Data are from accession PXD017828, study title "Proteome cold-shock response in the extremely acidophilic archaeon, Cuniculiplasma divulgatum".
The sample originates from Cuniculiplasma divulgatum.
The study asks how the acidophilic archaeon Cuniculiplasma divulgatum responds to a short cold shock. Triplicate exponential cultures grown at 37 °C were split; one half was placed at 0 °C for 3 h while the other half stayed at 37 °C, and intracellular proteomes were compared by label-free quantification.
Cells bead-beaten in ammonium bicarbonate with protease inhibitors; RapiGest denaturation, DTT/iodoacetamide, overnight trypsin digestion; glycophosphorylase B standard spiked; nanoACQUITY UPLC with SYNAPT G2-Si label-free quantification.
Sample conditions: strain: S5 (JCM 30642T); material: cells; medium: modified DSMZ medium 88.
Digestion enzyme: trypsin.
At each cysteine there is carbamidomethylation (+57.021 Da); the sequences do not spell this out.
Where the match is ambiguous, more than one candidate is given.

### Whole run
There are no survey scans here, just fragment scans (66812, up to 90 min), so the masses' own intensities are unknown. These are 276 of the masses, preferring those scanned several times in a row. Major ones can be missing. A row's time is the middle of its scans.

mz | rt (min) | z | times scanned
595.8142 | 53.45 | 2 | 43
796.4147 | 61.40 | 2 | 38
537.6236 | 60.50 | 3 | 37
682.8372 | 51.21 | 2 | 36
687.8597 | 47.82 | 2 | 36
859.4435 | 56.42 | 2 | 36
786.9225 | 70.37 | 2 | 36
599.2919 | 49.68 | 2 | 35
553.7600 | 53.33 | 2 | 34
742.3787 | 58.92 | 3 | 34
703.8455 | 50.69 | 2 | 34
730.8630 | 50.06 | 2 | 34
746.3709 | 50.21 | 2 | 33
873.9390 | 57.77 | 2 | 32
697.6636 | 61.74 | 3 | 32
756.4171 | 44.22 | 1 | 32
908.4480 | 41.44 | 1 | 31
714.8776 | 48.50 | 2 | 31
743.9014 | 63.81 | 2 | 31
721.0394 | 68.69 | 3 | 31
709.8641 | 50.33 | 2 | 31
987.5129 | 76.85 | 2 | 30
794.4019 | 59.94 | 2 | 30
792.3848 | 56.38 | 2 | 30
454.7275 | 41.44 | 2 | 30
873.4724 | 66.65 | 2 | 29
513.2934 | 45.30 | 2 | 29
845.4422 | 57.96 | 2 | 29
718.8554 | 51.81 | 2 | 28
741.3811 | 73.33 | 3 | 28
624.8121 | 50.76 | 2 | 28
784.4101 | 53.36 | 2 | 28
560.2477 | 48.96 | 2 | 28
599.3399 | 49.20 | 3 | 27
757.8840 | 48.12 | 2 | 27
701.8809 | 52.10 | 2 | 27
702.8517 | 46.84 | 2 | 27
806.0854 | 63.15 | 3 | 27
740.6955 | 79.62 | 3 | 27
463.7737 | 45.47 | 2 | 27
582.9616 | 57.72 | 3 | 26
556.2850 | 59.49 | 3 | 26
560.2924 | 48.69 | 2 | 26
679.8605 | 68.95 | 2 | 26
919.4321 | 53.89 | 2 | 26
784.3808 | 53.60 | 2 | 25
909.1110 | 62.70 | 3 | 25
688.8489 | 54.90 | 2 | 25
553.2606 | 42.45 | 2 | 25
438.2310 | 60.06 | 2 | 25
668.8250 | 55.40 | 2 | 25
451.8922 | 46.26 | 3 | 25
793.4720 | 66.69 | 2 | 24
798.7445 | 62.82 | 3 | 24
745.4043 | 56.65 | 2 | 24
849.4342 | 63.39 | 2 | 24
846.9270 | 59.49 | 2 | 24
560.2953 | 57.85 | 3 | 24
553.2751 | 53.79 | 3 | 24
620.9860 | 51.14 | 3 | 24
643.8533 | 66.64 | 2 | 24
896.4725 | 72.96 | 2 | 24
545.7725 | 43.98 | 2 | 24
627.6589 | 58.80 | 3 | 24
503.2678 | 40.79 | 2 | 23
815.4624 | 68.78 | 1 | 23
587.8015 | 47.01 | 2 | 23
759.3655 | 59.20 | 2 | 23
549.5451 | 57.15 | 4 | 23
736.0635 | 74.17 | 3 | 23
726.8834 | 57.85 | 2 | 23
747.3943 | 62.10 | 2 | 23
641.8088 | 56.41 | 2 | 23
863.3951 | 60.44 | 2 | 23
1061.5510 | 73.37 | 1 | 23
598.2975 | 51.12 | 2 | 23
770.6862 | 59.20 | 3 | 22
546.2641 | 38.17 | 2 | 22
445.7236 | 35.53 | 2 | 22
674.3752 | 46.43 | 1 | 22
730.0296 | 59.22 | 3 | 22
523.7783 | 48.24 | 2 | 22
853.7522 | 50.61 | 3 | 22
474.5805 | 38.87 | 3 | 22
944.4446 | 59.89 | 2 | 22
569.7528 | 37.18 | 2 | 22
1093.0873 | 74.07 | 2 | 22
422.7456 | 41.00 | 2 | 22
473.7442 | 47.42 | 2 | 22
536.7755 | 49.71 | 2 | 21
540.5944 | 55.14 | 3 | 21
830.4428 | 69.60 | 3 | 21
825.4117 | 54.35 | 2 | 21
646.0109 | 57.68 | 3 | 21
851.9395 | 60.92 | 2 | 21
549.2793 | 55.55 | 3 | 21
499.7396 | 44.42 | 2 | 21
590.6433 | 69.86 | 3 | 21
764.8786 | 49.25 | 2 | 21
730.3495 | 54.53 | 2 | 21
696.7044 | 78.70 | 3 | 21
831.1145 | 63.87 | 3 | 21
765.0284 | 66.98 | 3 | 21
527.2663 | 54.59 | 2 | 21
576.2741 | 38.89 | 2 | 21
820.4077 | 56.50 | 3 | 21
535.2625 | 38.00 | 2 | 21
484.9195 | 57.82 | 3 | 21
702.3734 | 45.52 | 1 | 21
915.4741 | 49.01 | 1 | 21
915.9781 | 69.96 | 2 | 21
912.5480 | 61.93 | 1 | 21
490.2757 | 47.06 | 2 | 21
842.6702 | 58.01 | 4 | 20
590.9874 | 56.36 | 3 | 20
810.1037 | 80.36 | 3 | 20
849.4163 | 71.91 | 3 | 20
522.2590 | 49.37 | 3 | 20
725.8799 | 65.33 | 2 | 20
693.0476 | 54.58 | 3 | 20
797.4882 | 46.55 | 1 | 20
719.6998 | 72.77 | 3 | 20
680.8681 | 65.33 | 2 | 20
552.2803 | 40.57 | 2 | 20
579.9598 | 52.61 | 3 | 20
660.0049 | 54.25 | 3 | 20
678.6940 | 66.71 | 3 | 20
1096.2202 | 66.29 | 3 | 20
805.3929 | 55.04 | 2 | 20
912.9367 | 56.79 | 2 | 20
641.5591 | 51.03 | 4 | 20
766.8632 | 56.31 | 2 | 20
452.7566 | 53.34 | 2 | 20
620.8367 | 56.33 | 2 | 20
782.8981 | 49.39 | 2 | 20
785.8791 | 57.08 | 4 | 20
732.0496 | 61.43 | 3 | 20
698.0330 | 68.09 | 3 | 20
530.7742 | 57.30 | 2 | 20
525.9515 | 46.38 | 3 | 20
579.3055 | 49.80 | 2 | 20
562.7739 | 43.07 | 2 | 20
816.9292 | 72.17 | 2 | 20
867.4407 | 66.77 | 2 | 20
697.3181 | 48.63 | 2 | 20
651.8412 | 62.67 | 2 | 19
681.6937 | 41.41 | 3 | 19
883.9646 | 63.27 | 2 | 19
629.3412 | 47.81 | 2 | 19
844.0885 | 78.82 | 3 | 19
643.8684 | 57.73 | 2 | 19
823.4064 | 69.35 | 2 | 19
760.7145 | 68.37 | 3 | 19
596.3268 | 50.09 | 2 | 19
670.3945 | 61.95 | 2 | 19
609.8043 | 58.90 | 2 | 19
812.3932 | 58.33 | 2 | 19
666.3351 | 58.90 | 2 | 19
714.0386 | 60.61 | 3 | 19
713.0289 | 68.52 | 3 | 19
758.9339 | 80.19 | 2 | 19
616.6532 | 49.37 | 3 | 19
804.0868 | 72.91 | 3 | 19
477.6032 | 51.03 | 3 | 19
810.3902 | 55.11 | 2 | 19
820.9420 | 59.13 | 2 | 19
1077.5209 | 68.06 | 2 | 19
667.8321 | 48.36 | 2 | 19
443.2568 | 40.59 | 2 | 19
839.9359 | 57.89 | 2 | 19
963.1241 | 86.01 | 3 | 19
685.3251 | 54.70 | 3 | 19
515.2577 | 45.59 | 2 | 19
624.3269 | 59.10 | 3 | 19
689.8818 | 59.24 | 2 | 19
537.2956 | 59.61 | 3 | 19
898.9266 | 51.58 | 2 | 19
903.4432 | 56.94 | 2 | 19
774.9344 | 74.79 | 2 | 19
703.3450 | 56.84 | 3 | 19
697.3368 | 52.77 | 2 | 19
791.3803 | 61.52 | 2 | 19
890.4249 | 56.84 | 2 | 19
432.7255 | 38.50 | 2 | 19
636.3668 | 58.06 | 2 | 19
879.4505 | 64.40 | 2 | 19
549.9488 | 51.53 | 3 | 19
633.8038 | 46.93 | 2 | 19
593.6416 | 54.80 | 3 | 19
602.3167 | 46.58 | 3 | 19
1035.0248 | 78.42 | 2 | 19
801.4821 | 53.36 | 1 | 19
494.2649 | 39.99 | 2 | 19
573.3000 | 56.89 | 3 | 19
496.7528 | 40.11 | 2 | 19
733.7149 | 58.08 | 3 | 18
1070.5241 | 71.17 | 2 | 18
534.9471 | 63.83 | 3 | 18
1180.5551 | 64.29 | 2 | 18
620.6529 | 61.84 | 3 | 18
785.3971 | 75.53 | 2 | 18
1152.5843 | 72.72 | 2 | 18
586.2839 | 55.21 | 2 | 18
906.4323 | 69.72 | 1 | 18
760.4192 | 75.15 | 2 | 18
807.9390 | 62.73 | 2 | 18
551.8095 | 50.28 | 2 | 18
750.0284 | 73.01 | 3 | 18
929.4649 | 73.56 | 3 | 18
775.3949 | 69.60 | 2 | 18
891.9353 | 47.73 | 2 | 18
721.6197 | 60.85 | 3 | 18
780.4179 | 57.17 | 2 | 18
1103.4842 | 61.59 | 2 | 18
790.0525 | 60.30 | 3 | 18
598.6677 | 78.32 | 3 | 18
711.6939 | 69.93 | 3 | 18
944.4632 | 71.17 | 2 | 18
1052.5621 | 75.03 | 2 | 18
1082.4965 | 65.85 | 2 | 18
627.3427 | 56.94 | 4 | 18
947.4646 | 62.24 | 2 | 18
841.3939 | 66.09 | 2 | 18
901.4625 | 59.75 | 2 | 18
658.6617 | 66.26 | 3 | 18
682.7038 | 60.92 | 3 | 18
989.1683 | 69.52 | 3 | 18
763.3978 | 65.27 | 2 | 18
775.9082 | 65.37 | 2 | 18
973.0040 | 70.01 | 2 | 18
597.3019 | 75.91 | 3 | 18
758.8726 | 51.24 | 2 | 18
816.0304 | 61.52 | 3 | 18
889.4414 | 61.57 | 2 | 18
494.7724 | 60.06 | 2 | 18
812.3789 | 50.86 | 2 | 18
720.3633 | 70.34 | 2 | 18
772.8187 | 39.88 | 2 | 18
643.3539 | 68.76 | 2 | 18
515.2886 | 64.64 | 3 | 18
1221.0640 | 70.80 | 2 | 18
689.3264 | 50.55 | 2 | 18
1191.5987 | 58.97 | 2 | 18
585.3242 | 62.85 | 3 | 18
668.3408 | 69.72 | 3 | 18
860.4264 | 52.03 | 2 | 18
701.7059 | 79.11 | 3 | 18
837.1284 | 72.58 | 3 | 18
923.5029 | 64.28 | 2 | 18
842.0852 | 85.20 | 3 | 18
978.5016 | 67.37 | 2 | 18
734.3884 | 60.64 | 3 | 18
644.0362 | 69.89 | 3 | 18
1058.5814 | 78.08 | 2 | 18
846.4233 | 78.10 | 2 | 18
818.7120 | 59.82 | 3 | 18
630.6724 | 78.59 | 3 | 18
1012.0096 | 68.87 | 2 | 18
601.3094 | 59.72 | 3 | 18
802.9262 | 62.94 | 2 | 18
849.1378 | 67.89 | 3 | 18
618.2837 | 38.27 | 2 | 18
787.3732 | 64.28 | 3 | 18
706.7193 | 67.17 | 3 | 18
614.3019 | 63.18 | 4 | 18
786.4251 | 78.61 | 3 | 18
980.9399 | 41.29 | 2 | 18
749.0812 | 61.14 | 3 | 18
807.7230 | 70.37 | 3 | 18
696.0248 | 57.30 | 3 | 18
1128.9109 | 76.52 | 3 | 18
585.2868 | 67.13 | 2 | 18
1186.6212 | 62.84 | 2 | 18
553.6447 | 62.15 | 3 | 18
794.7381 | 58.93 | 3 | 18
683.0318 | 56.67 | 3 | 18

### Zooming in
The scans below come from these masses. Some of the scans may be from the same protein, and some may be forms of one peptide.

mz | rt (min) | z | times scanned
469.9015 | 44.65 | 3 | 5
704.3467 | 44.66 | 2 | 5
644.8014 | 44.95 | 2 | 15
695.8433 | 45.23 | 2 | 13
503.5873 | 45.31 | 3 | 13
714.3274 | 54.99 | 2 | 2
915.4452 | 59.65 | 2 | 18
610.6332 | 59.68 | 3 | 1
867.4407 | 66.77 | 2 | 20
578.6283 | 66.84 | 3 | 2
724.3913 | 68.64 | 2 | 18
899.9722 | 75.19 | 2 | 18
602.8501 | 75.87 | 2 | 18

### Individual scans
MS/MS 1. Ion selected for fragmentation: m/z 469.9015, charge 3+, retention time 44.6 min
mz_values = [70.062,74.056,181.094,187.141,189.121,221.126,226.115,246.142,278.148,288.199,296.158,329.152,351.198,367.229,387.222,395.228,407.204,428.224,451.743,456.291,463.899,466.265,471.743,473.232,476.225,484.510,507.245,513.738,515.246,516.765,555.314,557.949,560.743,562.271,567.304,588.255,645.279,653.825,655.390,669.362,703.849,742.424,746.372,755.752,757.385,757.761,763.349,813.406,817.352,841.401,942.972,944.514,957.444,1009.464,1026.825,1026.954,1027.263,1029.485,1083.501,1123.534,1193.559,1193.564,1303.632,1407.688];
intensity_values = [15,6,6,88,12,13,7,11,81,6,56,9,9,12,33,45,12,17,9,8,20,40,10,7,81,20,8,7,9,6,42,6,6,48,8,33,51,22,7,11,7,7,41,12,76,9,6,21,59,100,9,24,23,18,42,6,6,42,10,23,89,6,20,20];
Possible sequences:
1. TITFKPQYSEHG (prob. 0.45)
Ions assigned: {"817.352": "y7", "473.232": "y8(2+)", "1193.559": "y10", "653.825": "y11(2+)", "187.141": "a2", "463.899": "precursor-H2O(3+)", "1407.688": "precursor"}

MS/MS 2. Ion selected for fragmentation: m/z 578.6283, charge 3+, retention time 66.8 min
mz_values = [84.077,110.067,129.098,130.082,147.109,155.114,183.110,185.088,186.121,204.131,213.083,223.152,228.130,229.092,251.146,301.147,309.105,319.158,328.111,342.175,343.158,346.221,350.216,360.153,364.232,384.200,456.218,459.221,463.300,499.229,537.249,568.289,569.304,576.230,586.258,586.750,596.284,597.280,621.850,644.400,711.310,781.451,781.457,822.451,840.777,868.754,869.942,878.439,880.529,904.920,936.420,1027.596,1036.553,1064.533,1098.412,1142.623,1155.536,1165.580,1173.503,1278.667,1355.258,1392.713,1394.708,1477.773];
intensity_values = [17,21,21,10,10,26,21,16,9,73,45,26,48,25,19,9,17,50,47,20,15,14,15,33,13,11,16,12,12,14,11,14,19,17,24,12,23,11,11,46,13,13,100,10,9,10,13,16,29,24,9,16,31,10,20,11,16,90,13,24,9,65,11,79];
Possible sequences:
1. NNINITEDQLDGLFK (prob. 0.90)
Ions assigned: {"1064.533": "y9", "1165.580": "y10", "1278.667": "y11", "1392.713": "y12", "229.092": "b2", "342.175": "b3", "456.218": "b4", "569.304": "b5"}

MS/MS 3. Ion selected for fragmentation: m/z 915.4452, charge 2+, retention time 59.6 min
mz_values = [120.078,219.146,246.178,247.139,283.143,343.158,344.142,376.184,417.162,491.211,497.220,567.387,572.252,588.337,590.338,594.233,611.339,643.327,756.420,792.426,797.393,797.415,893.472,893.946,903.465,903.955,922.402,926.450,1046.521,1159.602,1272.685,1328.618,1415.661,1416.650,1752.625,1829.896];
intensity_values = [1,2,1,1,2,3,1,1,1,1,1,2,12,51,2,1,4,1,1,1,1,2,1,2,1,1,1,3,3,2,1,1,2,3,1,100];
Possible sequences:
1. TLSISCEIEGSEYTIK (prob. 0.90)
Ions assigned: {"797.393": "y7", "926.450": "y8", "1328.618": "y11", "1415.661": "y12"}

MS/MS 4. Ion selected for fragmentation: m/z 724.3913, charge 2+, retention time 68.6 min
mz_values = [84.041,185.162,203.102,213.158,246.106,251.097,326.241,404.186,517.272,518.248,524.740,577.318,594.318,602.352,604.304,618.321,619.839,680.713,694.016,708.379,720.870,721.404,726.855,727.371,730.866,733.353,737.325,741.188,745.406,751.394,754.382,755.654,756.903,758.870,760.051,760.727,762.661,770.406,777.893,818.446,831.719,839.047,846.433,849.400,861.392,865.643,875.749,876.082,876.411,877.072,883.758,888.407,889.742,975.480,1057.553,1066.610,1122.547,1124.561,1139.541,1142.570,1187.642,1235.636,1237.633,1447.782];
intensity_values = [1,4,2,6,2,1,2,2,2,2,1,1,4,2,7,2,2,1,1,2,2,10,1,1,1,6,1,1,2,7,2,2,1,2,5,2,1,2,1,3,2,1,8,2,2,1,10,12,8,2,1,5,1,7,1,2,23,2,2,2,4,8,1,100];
Possible sequences:
1. VLIFELESINDR (prob. 0.99)
Ions assigned: {"404.186": "y3", "517.272": "y4", "604.304": "y5", "733.353": "y6", "846.433": "y7", "975.480": "y8", "1122.547": "y9", "1235.636": "y10", "618.321": "y10(2+)", "213.158": "b2", "326.241": "b3", "602.352": "b5", "185.162": "a2", "1447.782": "precursor"}

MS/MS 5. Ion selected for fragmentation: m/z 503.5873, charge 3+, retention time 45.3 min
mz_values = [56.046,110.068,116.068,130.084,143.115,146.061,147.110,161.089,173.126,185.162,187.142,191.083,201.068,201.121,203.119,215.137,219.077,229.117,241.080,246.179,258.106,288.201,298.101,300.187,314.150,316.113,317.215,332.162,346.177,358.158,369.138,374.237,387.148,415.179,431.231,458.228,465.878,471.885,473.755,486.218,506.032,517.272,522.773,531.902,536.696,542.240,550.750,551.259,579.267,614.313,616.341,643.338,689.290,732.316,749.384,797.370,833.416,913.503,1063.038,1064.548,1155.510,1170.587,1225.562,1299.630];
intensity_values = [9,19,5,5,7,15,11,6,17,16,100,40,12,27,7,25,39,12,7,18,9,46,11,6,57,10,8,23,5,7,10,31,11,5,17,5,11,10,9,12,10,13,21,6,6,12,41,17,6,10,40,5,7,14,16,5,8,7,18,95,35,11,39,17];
Possible sequences:
1. HHIPQVSSDFDVK (prob. 0.60)
Ions assigned: {"246.179": "y2", "797.370": "y7", "130.084": "y1-NH3", "110.068": "Imm-H"}

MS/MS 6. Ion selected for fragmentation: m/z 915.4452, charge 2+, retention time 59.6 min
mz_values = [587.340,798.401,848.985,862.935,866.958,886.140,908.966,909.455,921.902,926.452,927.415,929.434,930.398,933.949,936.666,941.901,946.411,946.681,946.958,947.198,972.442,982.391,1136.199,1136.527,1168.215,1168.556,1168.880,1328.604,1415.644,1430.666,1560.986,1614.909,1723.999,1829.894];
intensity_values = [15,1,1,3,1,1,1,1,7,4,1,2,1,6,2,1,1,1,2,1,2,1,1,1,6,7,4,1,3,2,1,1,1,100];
Same precursor as scan 3 and at about the same time. Recurring here: scan 3's y8, y11 and y12.
Possible sequences:
1. TLSISCEIEGSEYTIK (prob. 0.90)
Ions assigned: {"926.452": "y8", "1168.556": "y10", "1328.604": "y11", "1415.644": "y12", "1829.894": "precursor"}

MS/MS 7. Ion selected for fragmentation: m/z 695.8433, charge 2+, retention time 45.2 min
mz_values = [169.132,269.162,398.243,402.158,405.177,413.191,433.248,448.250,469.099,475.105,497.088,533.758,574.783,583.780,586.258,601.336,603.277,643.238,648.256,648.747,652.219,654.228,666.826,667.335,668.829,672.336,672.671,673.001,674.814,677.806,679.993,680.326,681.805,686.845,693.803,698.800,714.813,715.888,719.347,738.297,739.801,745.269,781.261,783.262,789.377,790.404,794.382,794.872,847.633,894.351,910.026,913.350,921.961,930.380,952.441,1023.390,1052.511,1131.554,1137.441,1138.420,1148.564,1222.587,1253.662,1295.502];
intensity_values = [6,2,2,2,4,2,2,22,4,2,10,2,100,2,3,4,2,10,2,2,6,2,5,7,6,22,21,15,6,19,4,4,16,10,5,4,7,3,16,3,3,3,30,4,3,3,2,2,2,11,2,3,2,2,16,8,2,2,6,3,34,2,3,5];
Possible sequences:
1. LEPVYNDNGEIK (prob. 0.90)
Ions assigned: {"789.377": "y7", "952.441": "y8", "1148.564": "y10", "574.783": "y10(2+)", "1131.554": "y10-NH3", "686.845": "precursor-H2O(2+)"}

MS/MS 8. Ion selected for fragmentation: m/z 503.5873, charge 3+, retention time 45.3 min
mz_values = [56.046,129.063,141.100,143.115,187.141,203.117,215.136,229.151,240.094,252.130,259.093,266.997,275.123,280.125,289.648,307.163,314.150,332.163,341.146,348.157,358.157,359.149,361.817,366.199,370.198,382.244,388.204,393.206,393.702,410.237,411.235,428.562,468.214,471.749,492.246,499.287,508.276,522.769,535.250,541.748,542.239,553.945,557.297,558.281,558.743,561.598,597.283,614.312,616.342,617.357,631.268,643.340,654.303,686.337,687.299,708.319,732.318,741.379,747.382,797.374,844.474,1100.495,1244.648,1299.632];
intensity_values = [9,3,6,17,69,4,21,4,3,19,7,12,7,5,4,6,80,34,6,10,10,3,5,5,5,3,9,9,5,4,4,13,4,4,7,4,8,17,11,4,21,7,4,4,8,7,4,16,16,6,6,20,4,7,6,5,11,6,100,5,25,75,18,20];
Possible sequences:
1. HHIPQVSSDFDVK (prob. 0.90)
Ions assigned: {"508.276": "y4", "797.374": "y7", "686.337": "y12(2+)", "275.123": "b2", "388.204": "b3", "307.163": "b5(2+)", "229.151": "y2-NH3", "129.063": "b2-H2O(2+)", "370.198": "b3-H2O", "492.246": "b9-H2O(2+)"}

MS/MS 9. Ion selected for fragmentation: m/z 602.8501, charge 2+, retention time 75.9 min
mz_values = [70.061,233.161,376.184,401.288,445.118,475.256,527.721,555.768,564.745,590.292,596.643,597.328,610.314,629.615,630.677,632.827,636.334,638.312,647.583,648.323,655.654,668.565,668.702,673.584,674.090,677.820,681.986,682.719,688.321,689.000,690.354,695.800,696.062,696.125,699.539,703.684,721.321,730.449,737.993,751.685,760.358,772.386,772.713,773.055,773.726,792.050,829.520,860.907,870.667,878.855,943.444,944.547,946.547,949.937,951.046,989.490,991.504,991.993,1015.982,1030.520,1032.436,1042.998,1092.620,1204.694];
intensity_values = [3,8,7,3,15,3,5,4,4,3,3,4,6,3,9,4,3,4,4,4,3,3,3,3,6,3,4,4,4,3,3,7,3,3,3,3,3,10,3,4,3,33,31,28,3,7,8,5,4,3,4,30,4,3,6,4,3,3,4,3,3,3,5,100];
Possible sequences:
1. IFDVLTDIIR (prob. 0.90)
Ions assigned: {"401.288": "y3", "730.449": "y6", "829.520": "y7", "944.547": "y8", "376.184": "b3", "475.256": "b4", "233.161": "a2", "1204.694": "precursor"}

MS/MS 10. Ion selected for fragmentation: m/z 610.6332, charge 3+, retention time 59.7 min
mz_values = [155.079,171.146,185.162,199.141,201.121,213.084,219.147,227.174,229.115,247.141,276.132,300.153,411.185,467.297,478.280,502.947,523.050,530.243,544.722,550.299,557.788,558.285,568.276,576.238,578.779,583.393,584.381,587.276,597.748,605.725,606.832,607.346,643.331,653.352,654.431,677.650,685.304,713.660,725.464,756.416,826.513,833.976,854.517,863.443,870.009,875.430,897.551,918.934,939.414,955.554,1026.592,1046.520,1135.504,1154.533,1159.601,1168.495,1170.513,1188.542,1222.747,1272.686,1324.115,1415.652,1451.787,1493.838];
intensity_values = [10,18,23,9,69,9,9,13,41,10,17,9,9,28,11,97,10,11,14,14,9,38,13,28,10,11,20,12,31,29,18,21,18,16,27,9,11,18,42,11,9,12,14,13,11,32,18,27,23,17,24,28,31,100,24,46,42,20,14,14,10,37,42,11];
Possible sequences:
1. TLSISCEIEGSEYTIK (prob. 0.60)
Ions assigned: {"653.352": "y5", "1415.652": "y12"}

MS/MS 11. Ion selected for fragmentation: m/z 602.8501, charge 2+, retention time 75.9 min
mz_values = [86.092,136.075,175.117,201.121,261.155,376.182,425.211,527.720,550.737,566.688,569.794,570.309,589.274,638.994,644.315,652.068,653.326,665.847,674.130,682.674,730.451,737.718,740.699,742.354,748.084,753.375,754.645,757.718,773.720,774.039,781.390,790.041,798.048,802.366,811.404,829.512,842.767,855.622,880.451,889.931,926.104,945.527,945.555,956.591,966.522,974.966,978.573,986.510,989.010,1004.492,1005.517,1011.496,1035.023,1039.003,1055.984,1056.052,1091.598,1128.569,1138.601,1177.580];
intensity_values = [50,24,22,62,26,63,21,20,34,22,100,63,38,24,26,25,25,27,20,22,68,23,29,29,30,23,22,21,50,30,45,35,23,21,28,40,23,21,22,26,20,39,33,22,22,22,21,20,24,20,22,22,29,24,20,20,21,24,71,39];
Same precursor as scan 9 and at about the same time. The peaks in common include scan 9's b3, y6 and y7.
Possible sequences:
1. IFDVLTDIIR (prob. 0.90)
Ions assigned: {"175.117": "y1", "730.451": "y6", "829.512": "y7", "1091.598": "y9", "261.155": "b2", "376.182": "b3"}

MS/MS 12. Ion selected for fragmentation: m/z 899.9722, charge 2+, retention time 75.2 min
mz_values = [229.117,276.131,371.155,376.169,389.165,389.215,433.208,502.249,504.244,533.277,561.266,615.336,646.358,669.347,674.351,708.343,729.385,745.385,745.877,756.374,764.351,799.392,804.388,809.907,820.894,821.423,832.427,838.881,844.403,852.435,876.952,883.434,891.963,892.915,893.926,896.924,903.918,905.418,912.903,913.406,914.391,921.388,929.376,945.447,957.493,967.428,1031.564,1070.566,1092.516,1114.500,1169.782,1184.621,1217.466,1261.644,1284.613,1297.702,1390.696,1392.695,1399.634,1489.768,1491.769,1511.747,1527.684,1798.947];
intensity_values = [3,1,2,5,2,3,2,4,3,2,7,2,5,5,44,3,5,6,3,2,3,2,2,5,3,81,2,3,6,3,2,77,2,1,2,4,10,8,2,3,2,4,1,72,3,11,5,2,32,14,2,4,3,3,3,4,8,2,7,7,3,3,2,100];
Possible sequences:
1. DTTAIINLLDPINEEK (prob. 0.90)
Ions assigned: {"844.403": "y7", "957.493": "y8", "1184.621": "y10", "1297.702": "y11", "389.165": "b4", "502.249": "b5", "615.336": "b6", "729.385": "b7", "1070.566": "b10", "371.155": "b4-H2O", "1798.947": "precursor"}

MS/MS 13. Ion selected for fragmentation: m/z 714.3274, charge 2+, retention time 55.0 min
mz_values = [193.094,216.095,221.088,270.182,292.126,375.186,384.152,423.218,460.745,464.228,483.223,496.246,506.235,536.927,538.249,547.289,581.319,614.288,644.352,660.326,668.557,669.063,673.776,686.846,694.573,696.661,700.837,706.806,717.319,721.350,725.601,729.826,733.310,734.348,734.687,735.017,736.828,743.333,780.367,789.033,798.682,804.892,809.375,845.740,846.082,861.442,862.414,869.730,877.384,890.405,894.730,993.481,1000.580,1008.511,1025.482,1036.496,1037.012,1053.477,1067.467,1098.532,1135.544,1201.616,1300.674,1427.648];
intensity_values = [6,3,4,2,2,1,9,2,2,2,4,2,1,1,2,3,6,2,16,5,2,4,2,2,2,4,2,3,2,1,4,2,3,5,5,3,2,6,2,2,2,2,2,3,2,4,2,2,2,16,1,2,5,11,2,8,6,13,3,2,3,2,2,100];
Possible sequences:
1. VRNEDEFYQDL (prob. 0.65)
Ions assigned: {"375.186": "y3", "538.249": "y4", "614.288": "b5", "743.333": "b6", "890.405": "b7", "1053.477": "b8", "1427.648": "precursor"}

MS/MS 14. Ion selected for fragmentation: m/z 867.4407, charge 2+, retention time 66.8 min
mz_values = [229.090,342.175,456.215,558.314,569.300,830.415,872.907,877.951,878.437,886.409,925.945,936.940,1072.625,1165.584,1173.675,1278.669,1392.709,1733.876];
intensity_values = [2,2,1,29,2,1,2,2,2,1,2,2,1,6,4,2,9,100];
Same neutral mass as scan 2, in a different charge state and at about the same time. The peaks in common include that scan's b2, b3, b4, b5, y10, y11 and y12.
Possible sequences:
1. NNINITEDQLDGLFK (prob. 0.90)
Ions assigned: {"1165.584": "y10", "1278.669": "y11", "1392.709": "y12", "229.090": "b2", "342.175": "b3", "456.215": "b4", "569.300": "b5"}

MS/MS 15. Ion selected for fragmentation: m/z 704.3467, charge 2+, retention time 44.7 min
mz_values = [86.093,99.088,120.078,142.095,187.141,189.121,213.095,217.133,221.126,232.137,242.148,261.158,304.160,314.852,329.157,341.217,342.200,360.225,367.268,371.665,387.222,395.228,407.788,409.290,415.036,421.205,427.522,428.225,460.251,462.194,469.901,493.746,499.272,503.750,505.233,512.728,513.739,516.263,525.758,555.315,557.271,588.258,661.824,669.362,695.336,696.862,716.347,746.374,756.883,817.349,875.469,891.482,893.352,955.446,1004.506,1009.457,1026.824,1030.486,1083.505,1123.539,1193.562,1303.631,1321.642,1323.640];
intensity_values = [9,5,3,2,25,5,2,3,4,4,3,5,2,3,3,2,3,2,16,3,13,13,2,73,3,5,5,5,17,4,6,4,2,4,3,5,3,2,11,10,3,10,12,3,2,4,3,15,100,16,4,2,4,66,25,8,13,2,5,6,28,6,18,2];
Possible sequences: no confident match

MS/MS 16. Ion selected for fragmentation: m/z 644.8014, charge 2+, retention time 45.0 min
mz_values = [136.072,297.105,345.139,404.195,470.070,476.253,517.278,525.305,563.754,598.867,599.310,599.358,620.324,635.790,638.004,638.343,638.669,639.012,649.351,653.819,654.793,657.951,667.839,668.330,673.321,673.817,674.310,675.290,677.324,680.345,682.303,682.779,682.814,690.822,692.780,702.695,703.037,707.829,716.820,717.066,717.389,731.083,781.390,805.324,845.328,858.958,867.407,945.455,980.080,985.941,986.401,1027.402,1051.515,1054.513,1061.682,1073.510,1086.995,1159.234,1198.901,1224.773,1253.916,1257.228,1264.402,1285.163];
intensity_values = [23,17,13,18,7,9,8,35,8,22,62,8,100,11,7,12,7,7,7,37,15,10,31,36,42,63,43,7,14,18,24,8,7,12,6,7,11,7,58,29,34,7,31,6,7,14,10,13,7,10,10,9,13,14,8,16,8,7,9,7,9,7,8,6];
Possible sequences:
1. TNEYTYICPK (prob. 0.90)
Ions assigned: {"404.195": "y3", "517.278": "y4", "680.345": "y5", "781.390": "y6", "1073.510": "y8", "345.139": "b3", "1027.402": "b8-H2O", "635.790": "precursor-H2O(2+)"}

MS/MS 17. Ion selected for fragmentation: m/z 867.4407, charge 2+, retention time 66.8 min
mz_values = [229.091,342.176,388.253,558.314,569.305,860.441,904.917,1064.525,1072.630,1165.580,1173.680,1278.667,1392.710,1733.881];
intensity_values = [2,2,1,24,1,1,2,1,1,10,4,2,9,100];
Same precursor as scan 14 and at about the same time. Recurring here: scan 14's b2, b3, b5, y10, y11 and y12.
Possible sequences:
1. NNINITEDQLDGLFK (prob. 0.90)
Ions assigned: {"1064.525": "y9", "1165.580": "y10", "1278.667": "y11", "1392.710": "y12", "229.091": "b2", "342.176": "b3", "569.305": "b5", "1733.881": "precursor"}

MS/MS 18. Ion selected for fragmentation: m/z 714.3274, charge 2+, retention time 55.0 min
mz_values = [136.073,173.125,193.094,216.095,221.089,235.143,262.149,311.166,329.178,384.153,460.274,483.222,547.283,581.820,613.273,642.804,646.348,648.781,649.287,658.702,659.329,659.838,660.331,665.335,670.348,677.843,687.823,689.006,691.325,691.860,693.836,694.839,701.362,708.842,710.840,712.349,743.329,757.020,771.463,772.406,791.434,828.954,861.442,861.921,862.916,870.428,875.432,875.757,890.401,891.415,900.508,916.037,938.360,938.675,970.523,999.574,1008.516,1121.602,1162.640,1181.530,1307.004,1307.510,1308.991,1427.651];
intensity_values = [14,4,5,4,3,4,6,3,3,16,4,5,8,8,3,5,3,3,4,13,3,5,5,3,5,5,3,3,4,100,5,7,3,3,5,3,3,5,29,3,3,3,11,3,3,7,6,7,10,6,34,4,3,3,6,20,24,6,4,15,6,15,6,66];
Possible sequences:
1. VRNEDEFYQDL (prob. 0.50)
Ions assigned: {"743.329": "b6", "890.401": "b7", "1181.530": "b9", "648.781": "b10(2+)", "1427.651": "precursor", "136.073": "Imm-Y", "649.287": "b10(2+) isotope"}

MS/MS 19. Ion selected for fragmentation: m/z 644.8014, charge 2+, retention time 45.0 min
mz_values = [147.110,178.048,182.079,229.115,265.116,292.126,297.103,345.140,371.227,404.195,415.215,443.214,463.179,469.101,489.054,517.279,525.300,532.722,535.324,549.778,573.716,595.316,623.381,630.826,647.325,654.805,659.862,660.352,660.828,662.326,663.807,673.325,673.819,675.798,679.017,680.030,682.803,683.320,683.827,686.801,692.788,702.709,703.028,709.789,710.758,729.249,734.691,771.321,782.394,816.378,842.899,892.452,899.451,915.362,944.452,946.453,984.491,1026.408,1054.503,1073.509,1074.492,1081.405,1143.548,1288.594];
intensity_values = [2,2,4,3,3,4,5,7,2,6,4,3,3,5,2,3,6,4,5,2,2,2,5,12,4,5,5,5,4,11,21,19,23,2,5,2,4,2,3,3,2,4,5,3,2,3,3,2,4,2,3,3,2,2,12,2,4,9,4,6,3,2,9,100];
The same precursor as scan 16 and at about the same time. Shared peaks include scan 16's b3, y3 and y4.
Possible sequences:
1. TNEYTYICPK (prob. 0.90)
Ions assigned: {"147.110": "y1", "404.195": "y3", "517.279": "y4", "944.452": "y7", "345.140": "b3"}

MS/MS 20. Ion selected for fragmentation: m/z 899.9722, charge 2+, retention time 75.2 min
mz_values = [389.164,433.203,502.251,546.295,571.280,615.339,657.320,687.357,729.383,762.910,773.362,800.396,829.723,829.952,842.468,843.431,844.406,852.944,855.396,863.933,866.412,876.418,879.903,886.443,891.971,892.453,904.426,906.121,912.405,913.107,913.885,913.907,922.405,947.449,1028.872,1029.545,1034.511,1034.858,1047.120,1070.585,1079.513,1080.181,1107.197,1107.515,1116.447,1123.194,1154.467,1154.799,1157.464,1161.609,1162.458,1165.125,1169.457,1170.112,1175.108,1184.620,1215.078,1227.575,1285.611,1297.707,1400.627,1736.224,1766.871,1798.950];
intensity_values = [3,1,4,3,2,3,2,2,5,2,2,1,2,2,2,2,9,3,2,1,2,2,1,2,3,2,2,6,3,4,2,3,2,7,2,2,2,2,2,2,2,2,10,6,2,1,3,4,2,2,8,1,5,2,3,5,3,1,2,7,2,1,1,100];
Same precursor as scan 12 and at about the same time. Shared peaks include scan 12's b4, b5, b6, b7, b10, y7, y10 and y11.
Possible sequences:
1. DTTAIINLLDPINEEK (prob. 0.90)
Ions assigned: {"844.406": "y7", "1184.620": "y10", "1297.707": "y11", "389.164": "b4", "502.251": "b5", "615.339": "b6", "729.383": "b7", "842.468": "b8", "1070.585": "b10", "1798.950": "precursor"}

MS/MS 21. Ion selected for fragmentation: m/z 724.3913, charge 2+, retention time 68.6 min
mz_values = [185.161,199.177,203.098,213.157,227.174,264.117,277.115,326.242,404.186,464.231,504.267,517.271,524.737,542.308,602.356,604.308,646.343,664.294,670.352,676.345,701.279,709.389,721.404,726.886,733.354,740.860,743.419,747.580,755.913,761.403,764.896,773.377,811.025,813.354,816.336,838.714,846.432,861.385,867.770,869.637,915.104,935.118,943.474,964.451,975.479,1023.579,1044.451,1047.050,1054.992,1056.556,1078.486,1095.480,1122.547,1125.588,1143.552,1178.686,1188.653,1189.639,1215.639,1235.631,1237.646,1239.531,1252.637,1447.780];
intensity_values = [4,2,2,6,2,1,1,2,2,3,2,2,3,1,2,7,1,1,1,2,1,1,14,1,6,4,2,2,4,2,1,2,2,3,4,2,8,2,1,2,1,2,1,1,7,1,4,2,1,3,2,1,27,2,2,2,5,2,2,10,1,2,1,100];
The same precursor as scan 4 and at about the same time. The peaks in common include that scan's y3, y4, y5, y6, y7, y8, y9 and y10.
Possible sequences:
1. VLIFELESINDR (prob. 0.99)
Ions assigned: {"404.186": "y3", "517.271": "y4", "604.308": "y5", "733.354": "y6", "846.432": "y7", "975.479": "y8", "1122.547": "y9", "1235.631": "y10", "213.157": "b2", "326.242": "b3", "602.356": "b5", "185.161": "a2", "1447.780": "precursor"}

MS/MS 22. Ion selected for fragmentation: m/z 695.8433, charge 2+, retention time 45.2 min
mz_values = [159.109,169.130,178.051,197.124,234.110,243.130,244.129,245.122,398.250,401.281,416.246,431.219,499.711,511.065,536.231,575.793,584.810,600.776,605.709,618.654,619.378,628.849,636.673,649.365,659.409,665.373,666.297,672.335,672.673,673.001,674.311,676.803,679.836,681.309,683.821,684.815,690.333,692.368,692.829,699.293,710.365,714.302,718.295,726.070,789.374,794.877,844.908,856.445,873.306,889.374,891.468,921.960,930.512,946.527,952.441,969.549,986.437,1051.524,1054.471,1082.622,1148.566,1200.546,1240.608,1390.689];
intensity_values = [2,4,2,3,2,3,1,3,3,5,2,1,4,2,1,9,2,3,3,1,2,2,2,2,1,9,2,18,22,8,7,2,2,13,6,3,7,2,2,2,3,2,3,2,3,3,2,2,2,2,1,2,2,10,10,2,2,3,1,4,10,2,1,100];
Same precursor as scan 7 and at about the same time. The peaks in common include scan 7's y7, y8 and y10.
Possible sequences:
1. LEPVYNDNGEIK (prob. 0.90)
Ions assigned: {"789.374": "y7", "952.441": "y8", "1051.524": "y9", "1148.566": "y10", "243.130": "b2", "1390.689": "precursor"}

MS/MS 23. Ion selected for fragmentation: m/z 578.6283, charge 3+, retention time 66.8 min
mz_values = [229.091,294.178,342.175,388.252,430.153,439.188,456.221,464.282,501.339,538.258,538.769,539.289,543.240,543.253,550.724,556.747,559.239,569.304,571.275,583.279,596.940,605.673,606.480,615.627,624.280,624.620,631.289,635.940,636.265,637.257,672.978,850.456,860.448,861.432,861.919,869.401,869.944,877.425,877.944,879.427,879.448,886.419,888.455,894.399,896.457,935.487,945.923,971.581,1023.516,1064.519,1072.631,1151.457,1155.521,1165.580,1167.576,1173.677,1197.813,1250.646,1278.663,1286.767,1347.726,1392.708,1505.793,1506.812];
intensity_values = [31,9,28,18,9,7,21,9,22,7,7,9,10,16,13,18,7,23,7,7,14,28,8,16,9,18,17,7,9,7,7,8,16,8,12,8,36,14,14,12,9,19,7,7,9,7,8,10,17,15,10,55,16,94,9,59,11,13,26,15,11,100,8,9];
The same precursor as scan 2 and at about the same time. Shared peaks include that scan's b2, b3, b4, b5, y9, y10, y11 and y12.
Possible sequences:
1. NNINITEDQLDGLFK (prob. 0.99)
Ions assigned: {"294.178": "y2", "464.282": "y4", "935.487": "y8", "1064.519": "y9", "1165.580": "y10", "583.279": "y10(2+)", "1278.663": "y11", "1392.708": "y12", "1505.793": "y13", "229.091": "b2", "342.175": "b3", "456.221": "b4", "569.304": "b5", "439.188": "b4-NH3"}

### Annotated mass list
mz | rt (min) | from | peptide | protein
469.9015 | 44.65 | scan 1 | TITFKPQYSEHG (only a guess) | Type III restriction-modification system subunit M (A0A1N5WEL5), if the peptide is right
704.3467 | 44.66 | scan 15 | unknown | -
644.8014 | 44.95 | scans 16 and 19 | TNEYTYICPK | CBS domain protein (A0A1N5SXC1)
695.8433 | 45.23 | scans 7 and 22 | LEPVYNDNGEIK | CBS domain protein (A0A1N5SXC1)
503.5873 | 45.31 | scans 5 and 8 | HHIPQVSSDFDVK | CBS domain protein (A0A1N5SXC1)
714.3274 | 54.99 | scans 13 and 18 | VRNEDEFYQDL (uncertain) | Type III restriction-modification system subunit M (A0A1N5WEL5), if the peptide is right
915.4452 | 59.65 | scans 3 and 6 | TLSISCEIEGSEYTIK | Type III restriction-modification system subunit M (A0A1N5WEL5)
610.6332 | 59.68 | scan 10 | TLSISCEIEGSEYTIK (uncertain) | Type III restriction-modification system subunit M (A0A1N5WEL5), if the peptide is right
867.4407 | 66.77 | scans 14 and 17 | NNINITEDQLDGLFK | Type III restriction-modification system subunit M (A0A1N5WEL5)
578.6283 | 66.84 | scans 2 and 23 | NNINITEDQLDGLFK | Type III restriction-modification system subunit M (A0A1N5WEL5)
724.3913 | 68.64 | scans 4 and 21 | VLIFELESINDR | Type III restriction-modification system subunit M (A0A1N5WEL5)
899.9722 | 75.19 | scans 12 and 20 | DTTAIINLLDPINEEK | Predicted GTPase, probable translation factor (A0A1N5SEF1)
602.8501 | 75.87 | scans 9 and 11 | IFDVLTDIIR | Predicted GTPase, probable translation factor (A0A1N5SEF1)

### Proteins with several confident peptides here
- Scans 2, 3, 4, 6, 14, 17, 21 and 23: 3 peptides of Type III restriction-modification system subunit M (CSP5_1792, A0A1N5WEL5). These scans cover residues 123-138, 154-165 and 192-206 of its 846 residues. Scans 1, 10, 13 and 18 may belong here too.
- Scans 7, 8, 16, 19 and 22: 3 peptides of CBS domain protein (CPM_0356, A0A1N5SXC1). These scans cover residues 75-87, 137-146 and 152-163 of its 176 residues. Scan 5 may belong here too.
- Scans 9, 11, 12 and 20: 2 peptides of Predicted GTPase, probable translation factor (CSP5_0192, A0A1N5SEF1). These scans cover residues 104-119 and 293-302 of its 385 residues.